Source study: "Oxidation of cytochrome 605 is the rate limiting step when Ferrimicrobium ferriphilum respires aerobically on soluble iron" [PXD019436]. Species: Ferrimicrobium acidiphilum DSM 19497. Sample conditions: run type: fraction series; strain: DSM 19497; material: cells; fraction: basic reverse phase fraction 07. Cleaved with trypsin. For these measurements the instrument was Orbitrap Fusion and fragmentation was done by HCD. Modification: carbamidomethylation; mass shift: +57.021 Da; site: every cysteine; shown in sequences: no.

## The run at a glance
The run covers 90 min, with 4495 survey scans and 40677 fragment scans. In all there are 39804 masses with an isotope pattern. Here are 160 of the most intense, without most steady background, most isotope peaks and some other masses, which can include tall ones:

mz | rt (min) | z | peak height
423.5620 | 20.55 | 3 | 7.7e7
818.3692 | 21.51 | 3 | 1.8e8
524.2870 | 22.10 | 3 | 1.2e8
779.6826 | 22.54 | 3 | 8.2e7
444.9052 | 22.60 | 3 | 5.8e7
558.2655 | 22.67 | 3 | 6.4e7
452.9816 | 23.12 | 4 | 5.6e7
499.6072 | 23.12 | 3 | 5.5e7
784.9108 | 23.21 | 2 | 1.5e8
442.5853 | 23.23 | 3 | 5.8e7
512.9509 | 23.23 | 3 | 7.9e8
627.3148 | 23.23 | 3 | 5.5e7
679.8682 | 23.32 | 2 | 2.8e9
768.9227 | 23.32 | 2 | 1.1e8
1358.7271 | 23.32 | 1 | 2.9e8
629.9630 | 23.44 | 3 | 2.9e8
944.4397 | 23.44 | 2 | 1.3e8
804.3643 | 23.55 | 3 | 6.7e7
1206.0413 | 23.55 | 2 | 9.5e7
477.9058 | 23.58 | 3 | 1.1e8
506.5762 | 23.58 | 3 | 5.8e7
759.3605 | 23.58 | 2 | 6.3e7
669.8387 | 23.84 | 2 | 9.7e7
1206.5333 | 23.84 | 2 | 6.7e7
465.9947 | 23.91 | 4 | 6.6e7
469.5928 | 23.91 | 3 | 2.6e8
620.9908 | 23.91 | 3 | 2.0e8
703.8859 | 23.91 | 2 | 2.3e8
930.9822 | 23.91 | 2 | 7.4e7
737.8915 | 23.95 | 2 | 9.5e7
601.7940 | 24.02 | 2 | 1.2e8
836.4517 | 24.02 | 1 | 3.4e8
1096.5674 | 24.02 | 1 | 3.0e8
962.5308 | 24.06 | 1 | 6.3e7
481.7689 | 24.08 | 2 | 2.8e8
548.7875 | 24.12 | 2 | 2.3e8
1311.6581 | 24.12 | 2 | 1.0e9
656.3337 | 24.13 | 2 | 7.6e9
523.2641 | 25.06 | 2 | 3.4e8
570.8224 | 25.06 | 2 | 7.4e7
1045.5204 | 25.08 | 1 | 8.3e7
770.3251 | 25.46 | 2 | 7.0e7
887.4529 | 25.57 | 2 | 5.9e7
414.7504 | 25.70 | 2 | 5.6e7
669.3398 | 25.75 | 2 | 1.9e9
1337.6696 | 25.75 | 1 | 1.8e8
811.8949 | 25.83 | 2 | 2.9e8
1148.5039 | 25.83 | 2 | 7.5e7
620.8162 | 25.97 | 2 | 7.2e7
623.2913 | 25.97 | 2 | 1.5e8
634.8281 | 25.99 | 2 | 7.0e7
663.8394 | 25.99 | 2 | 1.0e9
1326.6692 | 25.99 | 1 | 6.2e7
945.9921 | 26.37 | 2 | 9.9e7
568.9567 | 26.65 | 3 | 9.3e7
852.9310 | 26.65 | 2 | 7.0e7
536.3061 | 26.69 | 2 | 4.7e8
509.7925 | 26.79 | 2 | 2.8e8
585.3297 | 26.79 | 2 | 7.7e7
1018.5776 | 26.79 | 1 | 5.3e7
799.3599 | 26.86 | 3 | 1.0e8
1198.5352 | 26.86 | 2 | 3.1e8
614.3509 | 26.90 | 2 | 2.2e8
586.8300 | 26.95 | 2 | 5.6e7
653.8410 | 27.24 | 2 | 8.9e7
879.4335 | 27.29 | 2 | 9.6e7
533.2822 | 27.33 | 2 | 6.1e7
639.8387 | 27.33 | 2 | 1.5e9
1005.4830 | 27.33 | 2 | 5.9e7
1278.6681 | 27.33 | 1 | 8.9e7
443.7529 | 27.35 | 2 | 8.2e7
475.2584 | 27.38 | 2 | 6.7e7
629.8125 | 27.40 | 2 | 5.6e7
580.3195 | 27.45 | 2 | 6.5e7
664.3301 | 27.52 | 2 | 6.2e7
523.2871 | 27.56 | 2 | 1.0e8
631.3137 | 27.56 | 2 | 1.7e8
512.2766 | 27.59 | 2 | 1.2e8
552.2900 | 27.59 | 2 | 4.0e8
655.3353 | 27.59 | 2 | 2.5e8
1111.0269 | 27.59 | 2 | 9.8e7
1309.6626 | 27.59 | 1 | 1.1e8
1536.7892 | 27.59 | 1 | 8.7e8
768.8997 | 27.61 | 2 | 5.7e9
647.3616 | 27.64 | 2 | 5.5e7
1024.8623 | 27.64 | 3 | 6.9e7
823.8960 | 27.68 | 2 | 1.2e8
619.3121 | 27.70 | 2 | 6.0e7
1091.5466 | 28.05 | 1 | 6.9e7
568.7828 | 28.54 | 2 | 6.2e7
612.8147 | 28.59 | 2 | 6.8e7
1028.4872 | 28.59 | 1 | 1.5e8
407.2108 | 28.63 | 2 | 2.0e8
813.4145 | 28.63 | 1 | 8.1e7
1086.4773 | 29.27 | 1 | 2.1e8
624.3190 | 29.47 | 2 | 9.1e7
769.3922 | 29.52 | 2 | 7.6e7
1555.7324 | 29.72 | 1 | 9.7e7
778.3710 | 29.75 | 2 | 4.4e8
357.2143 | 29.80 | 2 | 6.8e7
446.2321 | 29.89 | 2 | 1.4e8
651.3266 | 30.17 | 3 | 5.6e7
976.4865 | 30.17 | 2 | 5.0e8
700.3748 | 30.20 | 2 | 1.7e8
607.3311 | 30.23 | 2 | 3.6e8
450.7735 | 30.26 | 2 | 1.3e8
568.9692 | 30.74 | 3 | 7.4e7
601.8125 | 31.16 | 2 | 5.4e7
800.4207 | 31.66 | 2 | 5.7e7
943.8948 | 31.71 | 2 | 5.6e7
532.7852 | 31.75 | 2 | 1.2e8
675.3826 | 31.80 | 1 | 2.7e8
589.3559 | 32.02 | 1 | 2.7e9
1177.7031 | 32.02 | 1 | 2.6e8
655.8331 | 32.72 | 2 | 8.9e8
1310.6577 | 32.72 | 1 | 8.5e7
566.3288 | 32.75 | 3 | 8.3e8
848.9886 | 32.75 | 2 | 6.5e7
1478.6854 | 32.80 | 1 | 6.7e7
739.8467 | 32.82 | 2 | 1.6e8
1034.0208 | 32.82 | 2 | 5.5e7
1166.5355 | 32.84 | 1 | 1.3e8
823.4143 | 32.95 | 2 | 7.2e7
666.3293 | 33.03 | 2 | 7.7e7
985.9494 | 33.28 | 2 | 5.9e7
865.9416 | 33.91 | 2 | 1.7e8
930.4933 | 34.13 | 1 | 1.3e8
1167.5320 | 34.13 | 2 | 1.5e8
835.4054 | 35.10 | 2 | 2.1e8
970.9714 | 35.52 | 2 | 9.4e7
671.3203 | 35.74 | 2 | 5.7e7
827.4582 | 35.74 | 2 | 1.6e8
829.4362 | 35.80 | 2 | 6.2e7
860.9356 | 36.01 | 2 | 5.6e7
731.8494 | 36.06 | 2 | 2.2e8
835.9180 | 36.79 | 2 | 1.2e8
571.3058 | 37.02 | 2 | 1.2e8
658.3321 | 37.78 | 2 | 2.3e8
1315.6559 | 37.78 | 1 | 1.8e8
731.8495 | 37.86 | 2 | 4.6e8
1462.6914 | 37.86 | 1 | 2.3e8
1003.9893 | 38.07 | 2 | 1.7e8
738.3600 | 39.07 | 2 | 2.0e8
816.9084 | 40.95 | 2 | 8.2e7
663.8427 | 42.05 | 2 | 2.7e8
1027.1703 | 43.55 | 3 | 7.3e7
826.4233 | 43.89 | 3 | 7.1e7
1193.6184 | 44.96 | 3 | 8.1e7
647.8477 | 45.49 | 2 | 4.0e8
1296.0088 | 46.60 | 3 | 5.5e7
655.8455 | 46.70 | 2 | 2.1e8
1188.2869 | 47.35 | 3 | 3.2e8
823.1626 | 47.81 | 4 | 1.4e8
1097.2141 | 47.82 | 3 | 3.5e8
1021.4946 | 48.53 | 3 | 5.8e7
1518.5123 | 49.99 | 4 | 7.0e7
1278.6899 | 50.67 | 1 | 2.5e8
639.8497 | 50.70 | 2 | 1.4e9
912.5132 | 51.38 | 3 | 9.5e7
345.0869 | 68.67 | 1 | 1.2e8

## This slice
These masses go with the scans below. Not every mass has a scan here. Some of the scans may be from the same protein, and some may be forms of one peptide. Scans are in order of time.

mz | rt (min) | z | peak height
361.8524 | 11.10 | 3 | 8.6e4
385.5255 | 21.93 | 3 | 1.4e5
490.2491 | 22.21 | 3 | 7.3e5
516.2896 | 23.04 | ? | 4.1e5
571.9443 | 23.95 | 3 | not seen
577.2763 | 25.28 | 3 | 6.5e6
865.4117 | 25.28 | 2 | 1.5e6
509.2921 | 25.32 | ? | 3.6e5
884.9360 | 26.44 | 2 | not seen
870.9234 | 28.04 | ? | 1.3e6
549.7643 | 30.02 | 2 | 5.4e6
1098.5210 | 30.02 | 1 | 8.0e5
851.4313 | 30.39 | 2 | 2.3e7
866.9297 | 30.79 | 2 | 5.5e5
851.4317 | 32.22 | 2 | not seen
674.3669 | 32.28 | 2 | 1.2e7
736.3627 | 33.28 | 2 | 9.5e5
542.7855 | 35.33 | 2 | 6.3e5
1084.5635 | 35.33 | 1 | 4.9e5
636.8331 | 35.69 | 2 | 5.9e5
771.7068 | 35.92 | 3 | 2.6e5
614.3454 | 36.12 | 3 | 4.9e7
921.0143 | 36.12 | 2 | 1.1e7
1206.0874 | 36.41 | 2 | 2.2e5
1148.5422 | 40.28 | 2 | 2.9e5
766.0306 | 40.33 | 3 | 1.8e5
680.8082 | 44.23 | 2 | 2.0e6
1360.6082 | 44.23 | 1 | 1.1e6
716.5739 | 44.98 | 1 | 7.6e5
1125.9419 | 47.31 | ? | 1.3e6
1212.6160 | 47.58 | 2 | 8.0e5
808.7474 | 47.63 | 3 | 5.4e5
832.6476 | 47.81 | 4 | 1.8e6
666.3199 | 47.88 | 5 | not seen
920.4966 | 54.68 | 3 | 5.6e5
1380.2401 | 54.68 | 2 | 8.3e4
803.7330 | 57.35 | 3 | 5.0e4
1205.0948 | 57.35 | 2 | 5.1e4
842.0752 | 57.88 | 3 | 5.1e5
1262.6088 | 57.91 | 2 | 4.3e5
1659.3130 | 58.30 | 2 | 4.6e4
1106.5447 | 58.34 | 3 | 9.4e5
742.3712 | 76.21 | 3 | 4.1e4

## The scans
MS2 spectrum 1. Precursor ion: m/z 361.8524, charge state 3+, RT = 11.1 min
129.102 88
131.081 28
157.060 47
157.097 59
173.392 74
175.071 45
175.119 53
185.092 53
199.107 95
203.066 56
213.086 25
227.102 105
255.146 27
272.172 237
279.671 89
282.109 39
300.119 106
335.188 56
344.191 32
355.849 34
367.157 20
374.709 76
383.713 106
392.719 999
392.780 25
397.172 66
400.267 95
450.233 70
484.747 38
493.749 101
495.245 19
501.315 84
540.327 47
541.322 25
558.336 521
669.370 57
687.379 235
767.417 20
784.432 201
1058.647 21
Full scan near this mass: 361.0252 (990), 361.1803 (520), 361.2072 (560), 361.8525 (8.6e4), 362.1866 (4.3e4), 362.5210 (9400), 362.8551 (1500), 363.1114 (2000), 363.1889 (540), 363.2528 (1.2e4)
Peak assignments: y1 (175.119); y2 (272.172); y3 (400.267); y4 (501.315); y5 (558.336); y5^2+ (279.671); y6 (687.379); y6^2+ (344.191); y7 (784.432); y7^2+ (392.719); y8^2+ (450.233); y9^2+ (493.749); b2 (185.092); b3 (300.119); b4 (397.172); y2-NH3 (255.146); y5-H2O (540.327); y6-H2O (669.370); y6-H2O^2+ (335.188); y7-H2O^2+ (383.713); y9-H2O^2+ (484.747); b3-H2O (282.109); a2 (157.097); precursor-H2O^3+ (355.849); int SD-CO (175.071); int PE-CO (199.107); int SD (203.066); int DP (213.086); int PE (227.102)
Candidate sequences:
- PSDPEGTKPR - firm, 99%

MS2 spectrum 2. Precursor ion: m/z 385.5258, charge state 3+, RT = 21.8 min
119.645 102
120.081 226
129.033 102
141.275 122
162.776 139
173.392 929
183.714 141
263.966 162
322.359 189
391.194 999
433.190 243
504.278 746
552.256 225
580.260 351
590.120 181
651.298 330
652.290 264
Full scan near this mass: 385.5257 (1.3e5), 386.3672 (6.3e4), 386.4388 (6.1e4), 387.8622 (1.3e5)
Peak assignments: y3 (391.194); y4 (504.278); b3 (433.190); b4 (580.260); b5 (651.298); imm(F) (120.081)
Candidate sequences:
- M(+15.99)REFALSER - firm, 99%

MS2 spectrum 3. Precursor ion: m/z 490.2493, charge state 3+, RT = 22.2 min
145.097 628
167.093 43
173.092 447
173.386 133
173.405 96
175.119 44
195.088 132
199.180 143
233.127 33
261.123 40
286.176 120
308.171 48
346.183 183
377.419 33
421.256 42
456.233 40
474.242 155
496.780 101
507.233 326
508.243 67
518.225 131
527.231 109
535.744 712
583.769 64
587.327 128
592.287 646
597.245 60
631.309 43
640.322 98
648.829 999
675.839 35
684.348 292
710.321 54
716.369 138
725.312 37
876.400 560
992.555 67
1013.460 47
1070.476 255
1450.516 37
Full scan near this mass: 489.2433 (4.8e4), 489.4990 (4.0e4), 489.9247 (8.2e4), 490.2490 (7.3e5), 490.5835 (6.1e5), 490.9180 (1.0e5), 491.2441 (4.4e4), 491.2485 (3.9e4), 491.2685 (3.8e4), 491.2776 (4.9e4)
Peak assignments: y1 (175.119); y3 (346.183); y4 (474.242); y5 (587.327); y6 (716.369); y7 (876.400); y8 (1013.460); y8^2+ (507.233); y9 (1070.476); y9^2+ (535.744); y10^2+ (592.287); y11^2+ (648.829); y12^2+ (684.348); b2 (173.092); b3 (286.176); y4-H2O (456.233); y9-NH3^2+ (527.231); y10-NH3^2+ (583.769); y12-NH3^2+ (675.839); a2 (145.097); int GH-CO (167.093); int GH (195.088); int IGH (308.171); int LIGH (421.256)
Candidate sequences:
- TALIGHCELQGNR - firm, 99%

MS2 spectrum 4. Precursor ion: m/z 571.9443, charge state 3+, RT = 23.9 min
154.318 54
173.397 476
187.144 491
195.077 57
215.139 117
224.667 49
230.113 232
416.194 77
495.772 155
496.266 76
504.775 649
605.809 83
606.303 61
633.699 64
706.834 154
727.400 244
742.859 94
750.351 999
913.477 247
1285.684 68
Peak assignments: y7^2+ (504.775); y9^2+ (605.809); y11^2+ (706.834); y12^2+ (750.351); b2 (215.139); y7-NH3^2+ (496.266); a2 (187.144)
Candidate sequences:
- TLSSDSDW(+15.99)RYVNVR - speculative, 35%

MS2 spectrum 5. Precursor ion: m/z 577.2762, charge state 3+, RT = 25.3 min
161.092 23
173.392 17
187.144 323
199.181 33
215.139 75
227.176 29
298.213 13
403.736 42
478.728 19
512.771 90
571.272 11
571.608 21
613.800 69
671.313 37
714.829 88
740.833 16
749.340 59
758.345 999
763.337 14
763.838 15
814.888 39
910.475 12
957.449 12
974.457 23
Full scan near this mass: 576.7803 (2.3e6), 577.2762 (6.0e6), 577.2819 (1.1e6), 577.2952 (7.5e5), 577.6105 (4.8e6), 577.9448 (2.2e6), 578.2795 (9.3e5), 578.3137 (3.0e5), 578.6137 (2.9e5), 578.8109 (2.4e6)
Peak assignments: y6^2+ (403.736); y7^2+ (512.771); y9^2+ (613.800); y10^2+ (671.313); y11^2+ (714.829); y12^2+ (758.345); y13^2+ (814.888); b2 (215.139); y12-H2O^2+ (749.340); a2 (187.144); precursor-H2O^3+ (571.272); precursor-H2O^3+ iso1 (571.608)
Candidate sequences:
- TLSSDSDW(+31.99)RYVNVR - good, 90%

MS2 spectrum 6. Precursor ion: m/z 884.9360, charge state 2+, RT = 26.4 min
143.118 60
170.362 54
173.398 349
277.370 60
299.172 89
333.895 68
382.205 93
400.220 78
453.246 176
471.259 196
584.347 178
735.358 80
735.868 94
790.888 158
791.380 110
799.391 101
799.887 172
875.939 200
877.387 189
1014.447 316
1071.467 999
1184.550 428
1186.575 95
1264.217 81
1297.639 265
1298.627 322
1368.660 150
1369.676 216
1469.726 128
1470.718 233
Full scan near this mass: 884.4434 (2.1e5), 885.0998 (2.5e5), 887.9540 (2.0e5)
Peak assignments: y7 (877.387); y8 (1014.447); y9 (1071.467); y10 (1184.550); y11 (1297.639); y12 (1368.660); y13 (1469.726); y13^2+ (735.358); y14^2+ (799.391); b3 (299.172); b4 (400.220); b5 (471.259); b6 (584.347); y14-NH3^2+ (790.888); b4-H2O (382.205); b5-H2O (453.246); a2 (143.118); precursor-NH3^2+ (875.939); y14^2+ iso1 (799.887); y12 iso1 (1369.676); y13 iso1 (1470.718)
Candidate sequences:
- AVQTALIGHCELQ(+0.98)GNR as its M+1 isotope - good, 85%

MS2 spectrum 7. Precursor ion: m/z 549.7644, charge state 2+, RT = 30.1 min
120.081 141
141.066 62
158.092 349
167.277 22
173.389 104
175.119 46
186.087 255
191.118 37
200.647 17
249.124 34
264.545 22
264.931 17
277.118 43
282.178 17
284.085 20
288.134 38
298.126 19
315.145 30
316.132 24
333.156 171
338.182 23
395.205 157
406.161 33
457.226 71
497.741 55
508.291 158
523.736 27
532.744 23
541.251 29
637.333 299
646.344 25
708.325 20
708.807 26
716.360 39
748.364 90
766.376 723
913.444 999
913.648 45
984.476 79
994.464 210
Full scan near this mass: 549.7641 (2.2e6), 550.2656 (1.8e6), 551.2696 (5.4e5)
Peak assignments: y1 (175.119); y2 (338.182); y3 (395.205); y4 (508.291); y5 (637.333); y6 (766.376); y7 (913.444); y7^2+ (457.226); y8 (984.476); b2 (186.087); b3 (333.156); y6-H2O (748.364); b3-H2O (315.145); b3-NH3 (316.132); a2 (158.092); precursor-NH3^2+ (541.251); int FE-CO (249.124); int FE (277.118); int FEE (406.161); imm(F) (120.081)
Candidate sequences:
- NAFEELGYR - firm, 99%

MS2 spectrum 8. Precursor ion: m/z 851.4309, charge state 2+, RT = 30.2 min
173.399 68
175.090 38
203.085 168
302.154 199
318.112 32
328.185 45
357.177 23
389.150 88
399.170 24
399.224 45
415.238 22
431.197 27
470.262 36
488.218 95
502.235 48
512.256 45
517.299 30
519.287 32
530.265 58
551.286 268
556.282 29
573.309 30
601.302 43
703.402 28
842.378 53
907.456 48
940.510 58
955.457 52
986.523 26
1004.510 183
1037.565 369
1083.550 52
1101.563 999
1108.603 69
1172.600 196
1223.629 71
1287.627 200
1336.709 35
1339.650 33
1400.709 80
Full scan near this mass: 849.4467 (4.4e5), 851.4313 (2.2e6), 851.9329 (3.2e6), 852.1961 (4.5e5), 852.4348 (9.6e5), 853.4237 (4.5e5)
Peak assignments: y4 (517.299); y6 (703.402); y8 (907.456); y9 (1004.510); y10 (1101.563); y10^2+ (551.286); y11 (1172.600); y12 (1287.627); y13 (1400.709); b2 (203.085); b3 (302.154); b4 (415.238); b5 (530.265); b6 (601.302); y9-CH4SO (940.510); y10-CH4SO (1037.565); y10-H2O (1083.550); y10-CH4SO^2+ (519.287); y11-CH4SO (1108.603); y12-CH4SO (1223.629); y13-CH4SO (1336.709); b5-H2O (512.256); a2 (175.090); a6 (573.309); int VLD (328.185); int VQ(+0.98)Q (357.177); int PGM(+15.99)S (389.150); int PPGM(+15.99) (399.170); int AVLD (399.224); int VQ(+0.98)QI (470.262); int PGM(+15.99)SV (488.218)
Candidate sequences:
- MAVLDAPPGM(+15.99)SVQ(+0.98)QIK - tentative, 55%
- MAVLDAPPGM(+15.99)SVQQ(+0.98)IK - tentative, 40%

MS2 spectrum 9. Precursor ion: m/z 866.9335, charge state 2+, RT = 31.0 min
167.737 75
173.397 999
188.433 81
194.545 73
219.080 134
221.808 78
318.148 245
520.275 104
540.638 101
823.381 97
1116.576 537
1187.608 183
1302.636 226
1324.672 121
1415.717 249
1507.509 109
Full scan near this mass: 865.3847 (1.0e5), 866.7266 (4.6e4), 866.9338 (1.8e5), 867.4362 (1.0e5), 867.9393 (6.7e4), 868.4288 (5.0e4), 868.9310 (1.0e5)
Peak assignments: y10 (1116.576); y11 (1187.608); y12 (1302.636); y13 (1415.717); b2 (219.080); b3 (318.148)
Candidate sequences:
- M(+15.99)AVLDAPPGM(+31.99)SVQQIK - speculative, 35%

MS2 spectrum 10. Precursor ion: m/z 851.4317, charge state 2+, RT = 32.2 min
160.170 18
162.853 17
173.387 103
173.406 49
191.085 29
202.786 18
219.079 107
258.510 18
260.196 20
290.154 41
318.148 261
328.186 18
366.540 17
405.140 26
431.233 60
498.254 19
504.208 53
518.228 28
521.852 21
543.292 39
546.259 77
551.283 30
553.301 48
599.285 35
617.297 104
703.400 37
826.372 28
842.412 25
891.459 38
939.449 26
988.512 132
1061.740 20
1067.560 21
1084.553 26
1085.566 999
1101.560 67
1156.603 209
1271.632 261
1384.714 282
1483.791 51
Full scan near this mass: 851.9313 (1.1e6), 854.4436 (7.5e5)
Peak assignments: y2 (260.196); y6 (703.400); y8 (891.459); y9 (988.512); y10 (1085.566); y10^2+ (543.292); y11 (1156.603); y12 (1271.632); y13 (1384.714); y14 (1483.791); b2 (219.079); b3 (318.148); b4 (431.233); b5 (546.259); b6 (617.297); y10-H2O (1067.560); b6-CH4SO (553.301); b6-H2O (599.285); a2 (191.085); a3 (290.154); int VLD (328.186)
Candidate sequences:
- M(+15.99)AVLDAPPGMSVQ(+0.98)QIK - tentative, 50%
- M(+15.99)AVLDAPPGMSVQQ(+0.98)IK - tentative, 45%

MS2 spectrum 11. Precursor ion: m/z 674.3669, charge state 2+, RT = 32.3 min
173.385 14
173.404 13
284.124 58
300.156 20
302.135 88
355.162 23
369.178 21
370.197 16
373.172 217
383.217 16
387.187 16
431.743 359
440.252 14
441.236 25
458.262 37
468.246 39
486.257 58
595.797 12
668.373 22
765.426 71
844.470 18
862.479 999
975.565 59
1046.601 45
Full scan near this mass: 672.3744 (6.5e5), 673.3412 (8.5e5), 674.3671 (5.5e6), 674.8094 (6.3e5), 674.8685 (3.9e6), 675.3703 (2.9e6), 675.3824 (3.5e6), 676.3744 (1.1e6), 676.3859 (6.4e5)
Peak assignments: y6 (668.373); y7 (765.426); y7^2+ (383.217); y8 (862.479); y8^2+ (431.743); y9 (975.565); y10 (1046.601); b3 (302.135); b4 (373.172); b5 (486.257); y8-H2O (844.470); b3-H2O (284.124); b4-H2O (355.162); b5-H2O (468.246); a5 (458.262)
Candidate sequences:
- DSVALPPGPELPR - good, 90%

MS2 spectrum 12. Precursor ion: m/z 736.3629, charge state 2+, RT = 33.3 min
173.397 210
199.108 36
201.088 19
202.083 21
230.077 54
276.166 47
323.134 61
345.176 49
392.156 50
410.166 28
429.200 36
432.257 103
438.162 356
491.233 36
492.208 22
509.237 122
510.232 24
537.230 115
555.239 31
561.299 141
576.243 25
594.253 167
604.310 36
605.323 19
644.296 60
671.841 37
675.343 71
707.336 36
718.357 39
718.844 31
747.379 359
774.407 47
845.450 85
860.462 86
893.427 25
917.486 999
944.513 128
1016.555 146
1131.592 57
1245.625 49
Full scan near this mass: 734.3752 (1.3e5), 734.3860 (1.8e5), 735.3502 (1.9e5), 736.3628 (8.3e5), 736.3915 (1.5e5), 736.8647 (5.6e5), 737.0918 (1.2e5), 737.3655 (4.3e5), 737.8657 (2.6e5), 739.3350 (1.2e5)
Peak assignments: y2 (276.166); y4 (432.257); y5 (561.299); y6 (747.379); y7 (860.462); y8 (917.486); y9 (1016.555); y11 (1245.625); y12^2+ (671.841); b5 (555.239); b3-H2O (323.134); b4-H2O (438.162); b5-H2O (537.230); b6-H2O (594.253); b7-H2O (707.336); a2 (199.108); int ND-CO (202.083); int ND (230.077)
Candidate sequences:
- EPNDVGLWEGVTR - firm, 99%

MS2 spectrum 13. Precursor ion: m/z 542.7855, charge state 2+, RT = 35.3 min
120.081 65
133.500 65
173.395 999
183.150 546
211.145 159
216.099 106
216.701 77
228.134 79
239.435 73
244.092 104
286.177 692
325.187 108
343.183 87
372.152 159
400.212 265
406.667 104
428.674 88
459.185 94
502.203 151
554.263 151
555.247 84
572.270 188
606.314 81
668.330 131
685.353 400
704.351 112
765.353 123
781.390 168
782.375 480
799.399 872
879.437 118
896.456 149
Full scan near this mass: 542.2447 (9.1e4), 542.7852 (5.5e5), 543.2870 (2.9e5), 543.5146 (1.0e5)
Peak assignments: y3 (286.177); b2 (244.092); b3 (372.152); b4 (459.185); b5 (572.270); b6 (685.353); b7 (799.399); b8 (896.456); b5-H2O (554.263); b5-NH3 (555.247); b6-NH3 (668.330); b7-H2O (781.390); b7-NH3 (782.375); a2 (216.099); int PI-CO (183.150); int PI (211.145); int LN (228.134); int LNP (325.187)
Candidate sequences:
- NEQSLLNPIG - firm, 99%

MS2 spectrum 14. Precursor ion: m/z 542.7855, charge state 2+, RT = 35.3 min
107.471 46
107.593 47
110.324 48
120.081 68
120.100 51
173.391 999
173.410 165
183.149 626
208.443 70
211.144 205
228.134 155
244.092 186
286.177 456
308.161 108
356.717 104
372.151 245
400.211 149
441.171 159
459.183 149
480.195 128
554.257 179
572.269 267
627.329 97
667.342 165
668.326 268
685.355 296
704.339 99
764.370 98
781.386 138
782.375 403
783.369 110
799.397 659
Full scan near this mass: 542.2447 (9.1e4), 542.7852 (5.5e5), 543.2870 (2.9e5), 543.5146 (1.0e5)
The same precursor as scan 13 and at about the same time. Shared peaks include that scan's b2, b3, b4, b5, b6, b7 and y3.
Peak assignments: y3 (286.177); b2 (244.092); b3 (372.151); b4 (459.183); b5 (572.269); b6 (685.355); b7 (799.397); b4-H2O (441.171); b5-H2O (554.257); b6-H2O (667.342); b6-NH3 (668.326); b7-H2O (781.386); b7-NH3 (782.375); int PI-CO (183.149); int PI (211.144); int LN (228.134)
Candidate sequences:
- NEQSLLNPIG - firm, 99%

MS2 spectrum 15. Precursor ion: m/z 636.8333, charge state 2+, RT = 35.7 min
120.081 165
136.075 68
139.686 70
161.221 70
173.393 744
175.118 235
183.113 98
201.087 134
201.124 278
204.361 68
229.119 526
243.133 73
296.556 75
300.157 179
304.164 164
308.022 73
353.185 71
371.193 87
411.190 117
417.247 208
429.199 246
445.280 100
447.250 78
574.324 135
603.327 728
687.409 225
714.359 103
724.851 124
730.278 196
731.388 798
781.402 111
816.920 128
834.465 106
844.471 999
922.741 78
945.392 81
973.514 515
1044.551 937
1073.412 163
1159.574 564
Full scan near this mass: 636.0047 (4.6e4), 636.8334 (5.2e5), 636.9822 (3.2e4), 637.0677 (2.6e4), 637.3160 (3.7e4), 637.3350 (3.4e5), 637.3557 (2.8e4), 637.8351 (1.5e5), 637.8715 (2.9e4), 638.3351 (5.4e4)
Peak assignments: y1 (175.118); y2 (304.164); y3 (417.247); y4 (603.327); y5 (731.388); y6 (844.471); y7 (973.514); y8 (1044.551); y9 (1159.574); b2 (229.119); b3 (300.157); b4 (429.199); y5-NH3 (714.359); b4-H2O (411.190); a2 (201.124); int AE (201.087); int EL (243.133); int ELQ-H2O (353.185); int ELQ (371.193)
Candidate sequences:
- LDAELQWIER - firm, 99%
Likely interfering peptide: GYHQEDVDEFLEQVAK [z=3] - y4 (445.280); y5 (574.324); y6 (687.409); b6 (730.278)

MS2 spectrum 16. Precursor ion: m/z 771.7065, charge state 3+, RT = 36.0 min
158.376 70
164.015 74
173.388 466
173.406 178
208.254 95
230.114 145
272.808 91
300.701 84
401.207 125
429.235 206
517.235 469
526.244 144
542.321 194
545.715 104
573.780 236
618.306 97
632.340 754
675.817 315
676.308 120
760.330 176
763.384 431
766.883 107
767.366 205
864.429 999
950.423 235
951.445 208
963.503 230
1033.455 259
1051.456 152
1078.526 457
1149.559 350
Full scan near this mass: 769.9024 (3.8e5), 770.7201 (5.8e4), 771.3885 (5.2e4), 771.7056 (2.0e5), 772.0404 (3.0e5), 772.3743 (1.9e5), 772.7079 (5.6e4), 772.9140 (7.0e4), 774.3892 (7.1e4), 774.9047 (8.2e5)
Peak assignments: y6 (632.340); y7 (763.384); y8 (864.429); y9 (963.503); y10 (1078.526); y11 (1149.559); b8 (950.423); b9 (1051.456); b9^2+ (526.244); b11^2+ (618.306); b12^2+ (675.817); y4-NH3^2+ (230.114); b9-H2O (1033.455); b9-H2O^2+ (517.235); b10-H2O^2+ (573.780); b14-H2O^2+ (766.883); b14-NH3^2+ (767.366); int TLAD (401.207)
Candidate sequences:
- QHPSEEEITLADVTMGVTEAR - good, 90%

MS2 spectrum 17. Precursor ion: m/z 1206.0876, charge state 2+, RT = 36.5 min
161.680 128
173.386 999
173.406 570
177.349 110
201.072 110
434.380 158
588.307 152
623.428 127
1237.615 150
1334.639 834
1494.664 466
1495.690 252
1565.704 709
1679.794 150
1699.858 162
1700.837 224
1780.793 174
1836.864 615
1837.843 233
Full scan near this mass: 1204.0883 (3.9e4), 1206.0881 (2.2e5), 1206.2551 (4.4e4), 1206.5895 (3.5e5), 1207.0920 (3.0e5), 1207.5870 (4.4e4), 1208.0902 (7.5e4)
Peak assignments: y7 (588.307); y14 (1334.639); y15 (1494.664); y16 (1565.704); y19 (1836.864)
Candidate sequences:
- SVFGAIGTIACPSSTTCLAGGQGAK - tentative, 60%

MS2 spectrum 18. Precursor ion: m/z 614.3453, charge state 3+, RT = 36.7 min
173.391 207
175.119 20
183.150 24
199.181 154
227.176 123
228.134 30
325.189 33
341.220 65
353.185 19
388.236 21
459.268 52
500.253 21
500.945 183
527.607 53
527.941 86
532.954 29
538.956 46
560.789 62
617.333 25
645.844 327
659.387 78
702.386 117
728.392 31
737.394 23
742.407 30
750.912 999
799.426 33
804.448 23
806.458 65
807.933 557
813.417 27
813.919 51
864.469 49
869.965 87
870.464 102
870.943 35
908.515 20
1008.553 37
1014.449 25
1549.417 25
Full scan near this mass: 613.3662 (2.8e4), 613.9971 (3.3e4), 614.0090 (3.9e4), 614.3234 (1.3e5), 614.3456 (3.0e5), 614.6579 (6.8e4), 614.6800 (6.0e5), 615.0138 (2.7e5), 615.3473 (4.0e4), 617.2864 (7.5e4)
Peak assignments: y1 (175.119); y9^2+ (560.789); y10^2+ (617.333); y11^2+ (645.844); y12^2+ (702.386); y13^2+ (750.912); y13^3+ (500.945); y14^2+ (807.933); y14^3+ (538.956); y15^2+ (864.469); b2 (227.176); b3 (341.220); y14-NH3^2+ (799.426); a2 (199.181); int LN (228.134); int LNP (325.189)
Candidate sequences:
- LLNPIGINCIRPFGTR - firm, 99%

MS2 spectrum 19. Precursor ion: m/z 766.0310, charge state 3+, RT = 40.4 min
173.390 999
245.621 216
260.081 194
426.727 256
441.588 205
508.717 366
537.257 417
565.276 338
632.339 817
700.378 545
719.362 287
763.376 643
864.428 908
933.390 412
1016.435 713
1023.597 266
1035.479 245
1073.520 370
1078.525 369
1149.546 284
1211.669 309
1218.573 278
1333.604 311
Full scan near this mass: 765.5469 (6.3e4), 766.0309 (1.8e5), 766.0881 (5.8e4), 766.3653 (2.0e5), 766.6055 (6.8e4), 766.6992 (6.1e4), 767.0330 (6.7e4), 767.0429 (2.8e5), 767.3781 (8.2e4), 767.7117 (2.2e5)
Against scan 16, the neutral mass is about 17.03 Da lighter. Shared peaks include that scan's y6, y7, y8, y10 and y11. Shifted by that mass: scan 16's b8 to 933.390.
Peak assignments: y6 (632.339); y7 (763.376); y8 (864.428); y10 (1078.525); y11 (1149.546); b8 (933.390); b11 (1218.573); b12 (1333.604); b9-H2O (1016.435); b9-H2O^2+ (508.717)
Candidate sequences:
- (-17.03)-QHPSEEEITLADVTMGVTEAR - good, 90%

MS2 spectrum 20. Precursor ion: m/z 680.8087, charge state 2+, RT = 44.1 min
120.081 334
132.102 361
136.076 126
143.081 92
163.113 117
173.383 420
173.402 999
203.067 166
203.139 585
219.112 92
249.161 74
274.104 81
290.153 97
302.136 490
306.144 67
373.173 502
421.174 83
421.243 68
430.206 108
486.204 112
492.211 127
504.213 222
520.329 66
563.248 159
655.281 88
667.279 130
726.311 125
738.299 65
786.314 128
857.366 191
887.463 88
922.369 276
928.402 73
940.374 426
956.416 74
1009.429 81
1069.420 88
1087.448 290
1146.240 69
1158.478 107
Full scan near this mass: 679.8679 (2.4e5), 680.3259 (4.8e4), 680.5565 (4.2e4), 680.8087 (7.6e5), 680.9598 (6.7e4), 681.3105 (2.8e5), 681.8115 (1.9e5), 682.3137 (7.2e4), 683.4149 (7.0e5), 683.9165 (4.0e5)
Peak assignments: y1 (132.102); y2 (203.139); y4 (421.243); b2 (203.067); b3 (302.136); b4 (373.173); b5 (504.213); b6 (667.279); b9 (940.374); b10 (1087.448); b11 (1158.478); b5-H2O (486.204); b9-H2O (922.369); int AA (143.081); int AF (219.112); int DSA (274.104); int AFA (290.153); int SAF (306.144); int DSAF (421.174); imm(F) (120.081); imm(Y) (136.076)
Candidate sequences:
- SDVAMYDSAFAAL - firm, 99%

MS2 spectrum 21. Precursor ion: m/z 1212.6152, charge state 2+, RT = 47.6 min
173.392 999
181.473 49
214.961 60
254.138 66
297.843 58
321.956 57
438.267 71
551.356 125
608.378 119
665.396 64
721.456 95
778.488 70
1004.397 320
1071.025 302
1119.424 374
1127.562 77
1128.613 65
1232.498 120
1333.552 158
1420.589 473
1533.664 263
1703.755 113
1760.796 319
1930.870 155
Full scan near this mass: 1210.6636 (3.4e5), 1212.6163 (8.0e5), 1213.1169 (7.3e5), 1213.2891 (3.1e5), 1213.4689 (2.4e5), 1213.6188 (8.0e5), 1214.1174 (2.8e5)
Peak assignments: y8 (1004.397); y9 (1119.424); y10 (1232.498); y11 (1333.552); y12 (1420.589); y13 (1533.664); y15 (1703.755); y16 (1760.796); y18 (1930.870); y20^2+ (1071.025); y21^2+ (1127.562); b6 (551.356); b8 (721.456); b9 (778.488)
Candidate sequences:
- VALPLGLGGLISTIN(+0.98)CFSSTSCR - firm, 98%

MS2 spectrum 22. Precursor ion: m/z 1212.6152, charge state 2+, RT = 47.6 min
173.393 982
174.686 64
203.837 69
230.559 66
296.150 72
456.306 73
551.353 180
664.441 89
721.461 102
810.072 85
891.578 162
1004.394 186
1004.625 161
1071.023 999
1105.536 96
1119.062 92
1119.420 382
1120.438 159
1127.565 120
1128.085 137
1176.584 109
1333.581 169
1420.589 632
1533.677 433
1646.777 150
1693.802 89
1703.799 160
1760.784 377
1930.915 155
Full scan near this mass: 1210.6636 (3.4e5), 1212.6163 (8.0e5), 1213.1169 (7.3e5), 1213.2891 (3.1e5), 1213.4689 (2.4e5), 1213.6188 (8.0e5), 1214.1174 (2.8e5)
Same precursor as scan 21 and at about the same time. The peaks in common include scan 21's b8, y8, y9, y12, y13, y16, y20^2+ and y21^2+.
Peak assignments: y8 (1004.394); y9 (1119.420); y12 (1420.589); y13 (1533.677); y14 (1646.777); y15 (1703.799); y16 (1760.784); y18 (1930.915); y20^2+ (1071.023); y21^2+ (1127.565); b6 (551.353); b7 (664.441); b8 (721.461); b10 (891.578); y21-NH3^2+ (1119.062)
Candidate sequences:
- VALPLGLGGLISTIN(+0.98)CFSSTSCR - firm, 99%

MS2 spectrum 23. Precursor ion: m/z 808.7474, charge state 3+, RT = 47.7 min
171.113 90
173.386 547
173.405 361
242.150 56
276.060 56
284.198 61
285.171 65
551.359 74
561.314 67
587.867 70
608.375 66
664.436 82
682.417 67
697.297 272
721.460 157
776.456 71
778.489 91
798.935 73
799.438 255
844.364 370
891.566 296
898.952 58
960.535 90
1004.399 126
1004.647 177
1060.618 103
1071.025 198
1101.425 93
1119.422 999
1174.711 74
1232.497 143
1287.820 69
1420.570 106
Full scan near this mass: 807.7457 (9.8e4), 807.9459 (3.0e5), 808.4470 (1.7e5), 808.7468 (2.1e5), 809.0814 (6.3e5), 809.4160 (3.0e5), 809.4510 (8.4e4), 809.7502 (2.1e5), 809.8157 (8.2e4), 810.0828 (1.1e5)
The same neutral mass as scan 21, in a different charge state and at about the same time. Recurring here: scan 21's b6, b8, b9, y8, y9, y10, y12 and y20^2+.
Peak assignments: y6 (697.297); y7 (844.364); y8 (1004.399); y9 (1119.422); y10 (1232.497); y12 (1420.570); y20^2+ (1071.025); b2 (171.113); b3 (284.198); b6 (551.359); b7 (664.436); b8 (721.460); b9 (778.489); b10 (891.566); b11 (1004.647); y9-H2O (1101.425); b13-H2O (1174.711); b14-H2O (1287.820)
Candidate sequences:
- VALPLGLGGLISTIN(+0.98)CFSSTSCR - firm, 99%

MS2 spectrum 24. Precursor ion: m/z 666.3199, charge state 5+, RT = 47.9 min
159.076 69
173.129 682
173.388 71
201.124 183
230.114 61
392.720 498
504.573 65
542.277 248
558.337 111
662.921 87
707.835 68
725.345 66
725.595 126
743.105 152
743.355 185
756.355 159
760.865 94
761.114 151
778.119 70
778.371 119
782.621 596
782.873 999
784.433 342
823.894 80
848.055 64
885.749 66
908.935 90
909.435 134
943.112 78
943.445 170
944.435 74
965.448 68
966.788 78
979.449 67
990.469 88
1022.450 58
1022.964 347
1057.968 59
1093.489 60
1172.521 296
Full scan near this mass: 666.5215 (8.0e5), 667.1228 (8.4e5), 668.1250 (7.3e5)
Peak assignments: y5 (558.337); y7 (784.433); y7^2+ (392.720); y10^2+ (542.277); y13^2+ (707.835); y14^2+ (756.355); y14^3+ (504.573); y24^3+ (848.055); y25^3+ (885.749); y26^3+ (909.435); y27^3+ (943.112); y28^3+ (966.788); y29^3+ (990.469); b2 (201.124); y15-H2O^2+ (782.873); a2 (173.129); precursor-NH3^5+ (662.921); int SA (159.076); int SAA (230.114); y27^3+ iso1 (943.445)
Candidate sequences:
- SLSAAATAIAAFVGFTEVAPTDDPSDPEGTKPR and a calcium ion in place of two protons (+37.947 Da), position not fixed by the fragments - tentative, 40%

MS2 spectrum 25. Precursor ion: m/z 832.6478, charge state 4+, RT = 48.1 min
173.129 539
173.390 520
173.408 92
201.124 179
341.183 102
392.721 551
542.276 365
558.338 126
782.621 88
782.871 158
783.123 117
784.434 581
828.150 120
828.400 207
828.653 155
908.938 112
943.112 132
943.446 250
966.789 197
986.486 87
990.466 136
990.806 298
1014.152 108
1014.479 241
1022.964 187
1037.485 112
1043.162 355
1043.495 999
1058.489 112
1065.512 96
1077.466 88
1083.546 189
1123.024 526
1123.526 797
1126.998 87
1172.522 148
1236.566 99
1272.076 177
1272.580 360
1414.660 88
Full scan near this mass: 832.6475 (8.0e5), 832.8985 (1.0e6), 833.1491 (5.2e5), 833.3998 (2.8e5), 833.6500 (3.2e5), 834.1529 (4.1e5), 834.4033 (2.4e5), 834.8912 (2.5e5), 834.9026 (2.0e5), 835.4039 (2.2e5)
Peak assignments: y5 (558.338); y7 (784.434); y7^2+ (392.721); y9 (986.486); y10 (1083.546); y10^2+ (542.276); y13 (1414.660); y20^2+ (1077.466); y21^2+ (1126.998); y27^3+ (943.112); y28^3+ (966.789); y29^3+ (990.466); y30^3+ (1014.152); y31^3+ (1043.162); y31^4+ (782.621); b2 (201.124); y15-H2O^2+ (782.871); b4-H2O (341.183); a2 (173.129); precursor-H2O^4+ (828.150); precursor-NH3^4+ (828.400); precursor-NH3^4+ iso1 (828.653); y27^3+ iso1 (943.446); y29^3+ iso1 (990.806); y30^3+ iso1 (1014.479); y31^3+ iso1 (1043.495)
Candidate sequences:
- SLSAAATAIAAFVGFTEVAPTDDPSDPEGTKPR with a calcium ion in place of two protons (+37.947 Da); the site is not settled - tentative, 40%

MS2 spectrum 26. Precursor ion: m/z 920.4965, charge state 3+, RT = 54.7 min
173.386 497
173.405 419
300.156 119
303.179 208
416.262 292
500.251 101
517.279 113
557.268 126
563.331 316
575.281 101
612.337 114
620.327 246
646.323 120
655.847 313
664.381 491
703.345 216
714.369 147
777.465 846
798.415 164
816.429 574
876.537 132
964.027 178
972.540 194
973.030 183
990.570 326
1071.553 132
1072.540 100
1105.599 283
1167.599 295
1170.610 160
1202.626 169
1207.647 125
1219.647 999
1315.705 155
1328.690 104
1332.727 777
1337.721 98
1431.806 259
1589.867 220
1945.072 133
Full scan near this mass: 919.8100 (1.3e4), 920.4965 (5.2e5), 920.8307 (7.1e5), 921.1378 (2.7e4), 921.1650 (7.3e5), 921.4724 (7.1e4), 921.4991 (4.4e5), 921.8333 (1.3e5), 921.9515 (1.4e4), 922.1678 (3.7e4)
Peak assignments: y2 (303.179); y3 (416.262); y4 (563.331); y5 (664.381); y6 (777.465); y7 (876.537); y8 (990.570); y9 (1105.599); y10 (1219.647); y11 (1332.727); y12 (1431.806); y14 (1589.867); y18^2+ (972.540); b3 (300.156); b6 (575.281); b7 (646.323); b8 (703.345); b9 (816.429); b12 (1071.553); b13 (1170.610); b15 (1328.690); y10-NH3 (1202.626); y18-NH3^2+ (964.027); b5-H2O (500.251); b6-H2O (557.268); b9-H2O (798.415)
Candidate sequences:
- EVAFAGAGLPSAVSAVLNDNVLTFLQR - firm, 99%

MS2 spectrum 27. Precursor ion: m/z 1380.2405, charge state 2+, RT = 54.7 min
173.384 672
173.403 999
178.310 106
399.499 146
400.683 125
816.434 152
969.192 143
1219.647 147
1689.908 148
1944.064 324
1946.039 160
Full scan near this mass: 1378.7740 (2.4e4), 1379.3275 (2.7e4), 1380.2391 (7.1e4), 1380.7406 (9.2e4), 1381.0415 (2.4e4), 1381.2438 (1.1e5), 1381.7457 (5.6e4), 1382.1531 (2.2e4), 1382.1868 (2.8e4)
Peak assignments: y10 (1219.647); y18 (1944.064); b9 (816.434)
Candidate sequences:
- EVAFAGAGLPSAVSAVLNDNVLTFLQR - tentative, 60%

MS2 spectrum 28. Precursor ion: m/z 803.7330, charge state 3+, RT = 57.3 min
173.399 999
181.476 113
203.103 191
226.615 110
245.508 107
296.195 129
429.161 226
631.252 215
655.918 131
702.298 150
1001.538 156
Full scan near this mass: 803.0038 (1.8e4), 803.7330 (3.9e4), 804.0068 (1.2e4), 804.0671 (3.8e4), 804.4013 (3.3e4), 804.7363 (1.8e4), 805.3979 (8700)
Peak assignments: y2 (203.103); y6 (631.252); y7 (702.298); int PTDD (429.161)
Candidate sequences:
- SLSAAATAIAAFVGFTEVAPTDDPS - tentative, 60%

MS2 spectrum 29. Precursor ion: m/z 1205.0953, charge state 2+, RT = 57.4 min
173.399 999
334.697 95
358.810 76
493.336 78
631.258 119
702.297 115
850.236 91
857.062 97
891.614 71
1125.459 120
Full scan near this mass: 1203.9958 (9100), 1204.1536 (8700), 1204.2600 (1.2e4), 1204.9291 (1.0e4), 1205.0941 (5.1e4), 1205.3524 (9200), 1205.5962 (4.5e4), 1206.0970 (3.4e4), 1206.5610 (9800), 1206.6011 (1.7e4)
Peak assignments: y6 (631.258); y7 (702.297)
Candidate sequences:
- SLSAAATAIAAFVGFTEVAPTDDPS - tentative, 60%

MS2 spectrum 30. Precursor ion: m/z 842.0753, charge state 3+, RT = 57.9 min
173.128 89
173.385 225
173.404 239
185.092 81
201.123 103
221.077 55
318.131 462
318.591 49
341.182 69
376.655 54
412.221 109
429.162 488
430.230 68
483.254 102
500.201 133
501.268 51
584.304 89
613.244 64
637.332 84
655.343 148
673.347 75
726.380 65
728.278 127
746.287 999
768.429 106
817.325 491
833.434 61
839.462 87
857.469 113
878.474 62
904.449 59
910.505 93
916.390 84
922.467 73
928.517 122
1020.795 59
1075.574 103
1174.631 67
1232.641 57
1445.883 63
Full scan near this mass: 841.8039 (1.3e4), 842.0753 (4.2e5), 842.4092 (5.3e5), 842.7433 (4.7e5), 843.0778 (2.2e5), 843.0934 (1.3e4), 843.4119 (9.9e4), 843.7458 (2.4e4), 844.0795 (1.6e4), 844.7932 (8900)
Peak assignments: y2 (221.077); y3 (318.131); y7 (746.287); y8 (817.325); y9 (916.390); b2 (201.123); b5 (430.230); b6 (501.268); b8 (673.347); b10 (857.469); b11 (928.517); b12 (1075.574); b13 (1174.631); y7-H2O (728.278); b4-H2O (341.182); b5-H2O (412.221); b6-H2O (483.254); b7-H2O (584.304); b8-H2O (655.343); b9-H2O (768.429); b10-H2O (839.462); b11-H2O (910.505); a2 (173.128); int PS (185.092); int PTDD (429.162); int PTDDPS (613.244)
Candidate sequences:
- SLSAAATAIAAFVGFTEVAPTDDPSD - firm, 99%

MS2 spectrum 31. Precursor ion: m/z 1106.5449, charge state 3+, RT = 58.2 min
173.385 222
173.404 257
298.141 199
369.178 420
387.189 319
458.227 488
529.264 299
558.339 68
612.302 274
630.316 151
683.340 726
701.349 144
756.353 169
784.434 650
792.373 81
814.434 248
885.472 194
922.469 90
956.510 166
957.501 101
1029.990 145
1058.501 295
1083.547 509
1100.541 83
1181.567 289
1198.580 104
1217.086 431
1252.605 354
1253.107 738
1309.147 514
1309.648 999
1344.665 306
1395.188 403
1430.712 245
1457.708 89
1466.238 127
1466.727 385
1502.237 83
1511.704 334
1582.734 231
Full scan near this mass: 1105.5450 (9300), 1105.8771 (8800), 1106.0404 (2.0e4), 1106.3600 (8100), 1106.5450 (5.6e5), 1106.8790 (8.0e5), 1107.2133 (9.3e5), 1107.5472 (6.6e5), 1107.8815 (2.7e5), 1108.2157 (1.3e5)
Peak assignments: y5 (558.339); y7 (784.434); y10 (1083.547); y11 (1198.580); y14 (1511.704); y14^2+ (756.353); y15 (1582.734); y19^2+ (1029.990); y20^2+ (1058.501); y22^2+ (1181.567); y23^2+ (1217.086); y24^2+ (1252.605); y25^2+ (1309.147); y26^2+ (1344.665); y27^2+ (1395.188); y28^2+ (1430.712); y29^2+ (1466.238); b4 (387.189); b5 (458.227); b6 (529.264); b7 (630.316); b8 (701.349); b9 (814.434); b10 (885.472); b11 (956.510); y29-NH3^2+ (1457.708); b3-H2O (298.141); b4-H2O (369.178); b7-H2O (612.302); b8-H2O (683.340); precursor-H2O^3+ (1100.541); y24^2+ iso1 (1253.107); y25^2+ iso1 (1309.648)
Candidate sequences:
- (+27.99)-SLSAAATAIAAFVGFTEVAPTDDPSDPEGTKPR - good, 85%

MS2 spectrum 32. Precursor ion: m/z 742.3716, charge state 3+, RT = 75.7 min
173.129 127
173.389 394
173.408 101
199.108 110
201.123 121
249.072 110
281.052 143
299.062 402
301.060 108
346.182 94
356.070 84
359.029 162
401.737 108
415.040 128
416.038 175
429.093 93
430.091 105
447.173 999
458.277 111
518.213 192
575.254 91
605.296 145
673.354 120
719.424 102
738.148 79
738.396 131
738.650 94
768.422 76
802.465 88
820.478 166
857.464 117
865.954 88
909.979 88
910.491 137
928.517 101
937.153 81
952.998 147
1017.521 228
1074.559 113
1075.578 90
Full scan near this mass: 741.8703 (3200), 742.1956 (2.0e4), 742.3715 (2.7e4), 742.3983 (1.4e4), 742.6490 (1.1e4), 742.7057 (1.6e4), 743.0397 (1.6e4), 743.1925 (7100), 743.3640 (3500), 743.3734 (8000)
Compared with scan 30, the neutral mass is about 299.11 Da lighter. Shared peaks include that scan's b2, b8, b10, b11 and b12. Moved by the same mass: that scan's y7 to 447.173 (y4 here), y8 to 518.213 (y5 here).
Peak assignments: y2 (249.072); y4 (447.173); y5 (518.213); b2 (201.123); b8 (673.354); b10 (857.464); b11 (928.517); b12 (1075.578); b9-H2O (768.422); b11-H2O (910.491); a2 (173.129)
Candidate sequences:
- SLSAAATAIAAFVGFTEVAPTDD - good, 90%

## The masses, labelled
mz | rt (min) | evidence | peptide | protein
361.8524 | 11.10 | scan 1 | PSDPEGTKPR | Phage tail sheath protein (A0A0D8FR14)
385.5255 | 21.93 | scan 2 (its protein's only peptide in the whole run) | M(+15.99)REFALSER | paaZ2 (rests on one peptide)
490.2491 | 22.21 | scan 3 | TALIGHCELQGNR | Phage tail sheath protein (A0A0D8FR14)
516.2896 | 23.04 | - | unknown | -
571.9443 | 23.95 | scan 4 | TLSSDSDW(+15.99)RYVNVR (only a guess) | Phage tail sheath protein (A0A0D8FR14), if the peptide is right
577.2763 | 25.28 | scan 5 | TLSSDSDW(+31.99)RYVNVR | Phage tail sheath protein (A0A0D8FR14)
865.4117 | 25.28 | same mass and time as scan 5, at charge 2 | TLSSDSDW(+31.99)RYVNVR | Phage tail sheath protein (A0A0D8FR14)
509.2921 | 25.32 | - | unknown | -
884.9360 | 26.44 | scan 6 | AVQTALIGHCELQ(+0.98)GNR as its M+1 isotope | Phage tail sheath protein (A0A0D8FR14)
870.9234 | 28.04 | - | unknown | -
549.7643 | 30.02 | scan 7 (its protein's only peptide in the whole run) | NAFEELGYR | ydaF2 (rests on one peptide)
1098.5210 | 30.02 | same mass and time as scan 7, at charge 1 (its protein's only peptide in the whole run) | NAFEELGYR | ydaF2 (rests on one peptide)
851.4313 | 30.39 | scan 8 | MAVLDAPPGM(+15.99)SVQ(+0.98)QIK (site uncertain) | Phage tail sheath protein (A0A0D8FR14)
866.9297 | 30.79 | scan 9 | M(+15.99)AVLDAPPGM(+31.99)SVQQIK (only a guess) | Phage tail sheath protein (A0A0D8FR14), if the peptide is right
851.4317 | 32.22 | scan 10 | M(+15.99)AVLDAPPGMSVQ(+0.98)QIK (site uncertain) | Phage tail sheath protein (A0A0D8FR14)
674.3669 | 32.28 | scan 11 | DSVALPPGPELPR | Ycf48-like protein (A0A0D8FWB3)
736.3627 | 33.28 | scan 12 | EPNDVGLWEGVTR | Phage tail sheath protein (A0A0D8FR14)
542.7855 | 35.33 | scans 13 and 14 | NEQSLLNPIG | Phage tail sheath protein (A0A0D8FR14)
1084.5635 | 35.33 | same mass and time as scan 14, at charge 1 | NEQSLLNPIG | Phage tail sheath protein (A0A0D8FR14)
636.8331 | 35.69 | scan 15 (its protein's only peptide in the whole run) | LDAELQWIER | Transcriptional regulator PadR-like family protein (A0A0D8FTL1) (rests on one peptide)
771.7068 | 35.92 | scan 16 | QHPSEEEITLADVTMGVTEAR | Orc1-like AAA ATPase domain-containing protein (A0A0D8FSQ2)
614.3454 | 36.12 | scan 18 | LLNPIGINCIRPFGTR | Phage tail sheath protein (A0A0D8FR14)
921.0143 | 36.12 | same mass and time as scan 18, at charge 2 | LLNPIGINCIRPFGTR | Phage tail sheath protein (A0A0D8FR14)
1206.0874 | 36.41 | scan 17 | SVFGAIGTIACPSSTTCLAGGQGAK (uncertain) | Ycf48-like protein (A0A0D8FWB3), if the peptide is right
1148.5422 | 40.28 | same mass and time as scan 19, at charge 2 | (-17.03)-QHPSEEEITLADVTMGVTEAR | Orc1-like AAA ATPase domain-containing protein (A0A0D8FSQ2)
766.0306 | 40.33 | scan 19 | (-17.03)-QHPSEEEITLADVTMGVTEAR | Orc1-like AAA ATPase domain-containing protein (A0A0D8FSQ2)
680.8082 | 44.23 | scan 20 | SDVAMYDSAFAAL | Phage tail sheath protein (A0A0D8FR14)
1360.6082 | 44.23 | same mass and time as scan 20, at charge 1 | SDVAMYDSAFAAL | Phage tail sheath protein (A0A0D8FR14)
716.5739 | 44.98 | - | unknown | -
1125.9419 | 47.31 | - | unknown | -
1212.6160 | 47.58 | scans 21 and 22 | VALPLGLGGLISTIN(+0.98)CFSSTSCR | Ycf48-like protein (A0A0D8FWB3)
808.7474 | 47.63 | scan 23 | VALPLGLGGLISTIN(+0.98)CFSSTSCR | Ycf48-like protein (A0A0D8FWB3)
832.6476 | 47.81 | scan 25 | SLSAAATAIAAFVGFTEVAPTDDPSDPEGTKPR with a calcium ion in place of two protons (+37.947 Da); the site is not settled (only a guess) | Phage tail sheath protein (A0A0D8FR14), if the peptide is right
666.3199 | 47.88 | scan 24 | SLSAAATAIAAFVGFTEVAPTDDPSDPEGTKPR and a calcium ion in place of two protons (+37.947 Da), position not fixed by the fragments (only a guess) | Phage tail sheath protein (A0A0D8FR14), if the peptide is right
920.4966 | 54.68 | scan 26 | EVAFAGAGLPSAVSAVLNDNVLTFLQR | Orc1-like AAA ATPase domain-containing protein (A0A0D8FSQ2)
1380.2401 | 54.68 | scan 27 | EVAFAGAGLPSAVSAVLNDNVLTFLQR (uncertain) | Orc1-like AAA ATPase domain-containing protein (A0A0D8FSQ2), if the peptide is right
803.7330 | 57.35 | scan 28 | SLSAAATAIAAFVGFTEVAPTDDPS (uncertain) | Phage tail sheath protein (A0A0D8FR14), if the peptide is right
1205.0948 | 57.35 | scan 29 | SLSAAATAIAAFVGFTEVAPTDDPS (uncertain) | Phage tail sheath protein (A0A0D8FR14), if the peptide is right
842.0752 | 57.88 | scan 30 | SLSAAATAIAAFVGFTEVAPTDDPSD | Phage tail sheath protein (A0A0D8FR14)
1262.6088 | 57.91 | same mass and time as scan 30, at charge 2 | SLSAAATAIAAFVGFTEVAPTDDPSD | Phage tail sheath protein (A0A0D8FR14)
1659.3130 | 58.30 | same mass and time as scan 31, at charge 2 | (+27.99)-SLSAAATAIAAFVGFTEVAPTDDPSDPEGTKPR | Phage tail sheath protein (A0A0D8FR14)
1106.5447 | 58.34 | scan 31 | (+27.99)-SLSAAATAIAAFVGFTEVAPTDDPSDPEGTKPR | Phage tail sheath protein (A0A0D8FR14)
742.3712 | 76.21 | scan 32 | SLSAAATAIAAFVGFTEVAPTDD | Phage tail sheath protein (A0A0D8FR14)

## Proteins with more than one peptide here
- Scans 1, 3, 5, 6, 8, 10, 12, 13, 14, 18, 20, 30, 31 and 32: 12 peptides of Phage tail sheath protein (FEAC_28460, A0A0D8FR14). These scans cover residues 20-52, 269-300, 304-316, 378-397, 406-419 and 439-451 of its 521 residues. Scans 4, 9, 24, 25, 28 and 29 may belong here too.
- Scans 11, 21, 22 and 23: 2 peptides of Ycf48-like protein (hcf1361, A0A0D8FWB3). These scans cover residues 67-89 and 262-274 of its 456 residues. Scan 17 may belong here too.
- Scans 16, 19 and 26: 2 peptides of Orc1-like AAA ATPase domain-containing protein (FEAC_20330, A0A0D8FSQ2). These scans cover residues 179-205 and 263-283 of its 398 residues. Scan 27 may belong here too.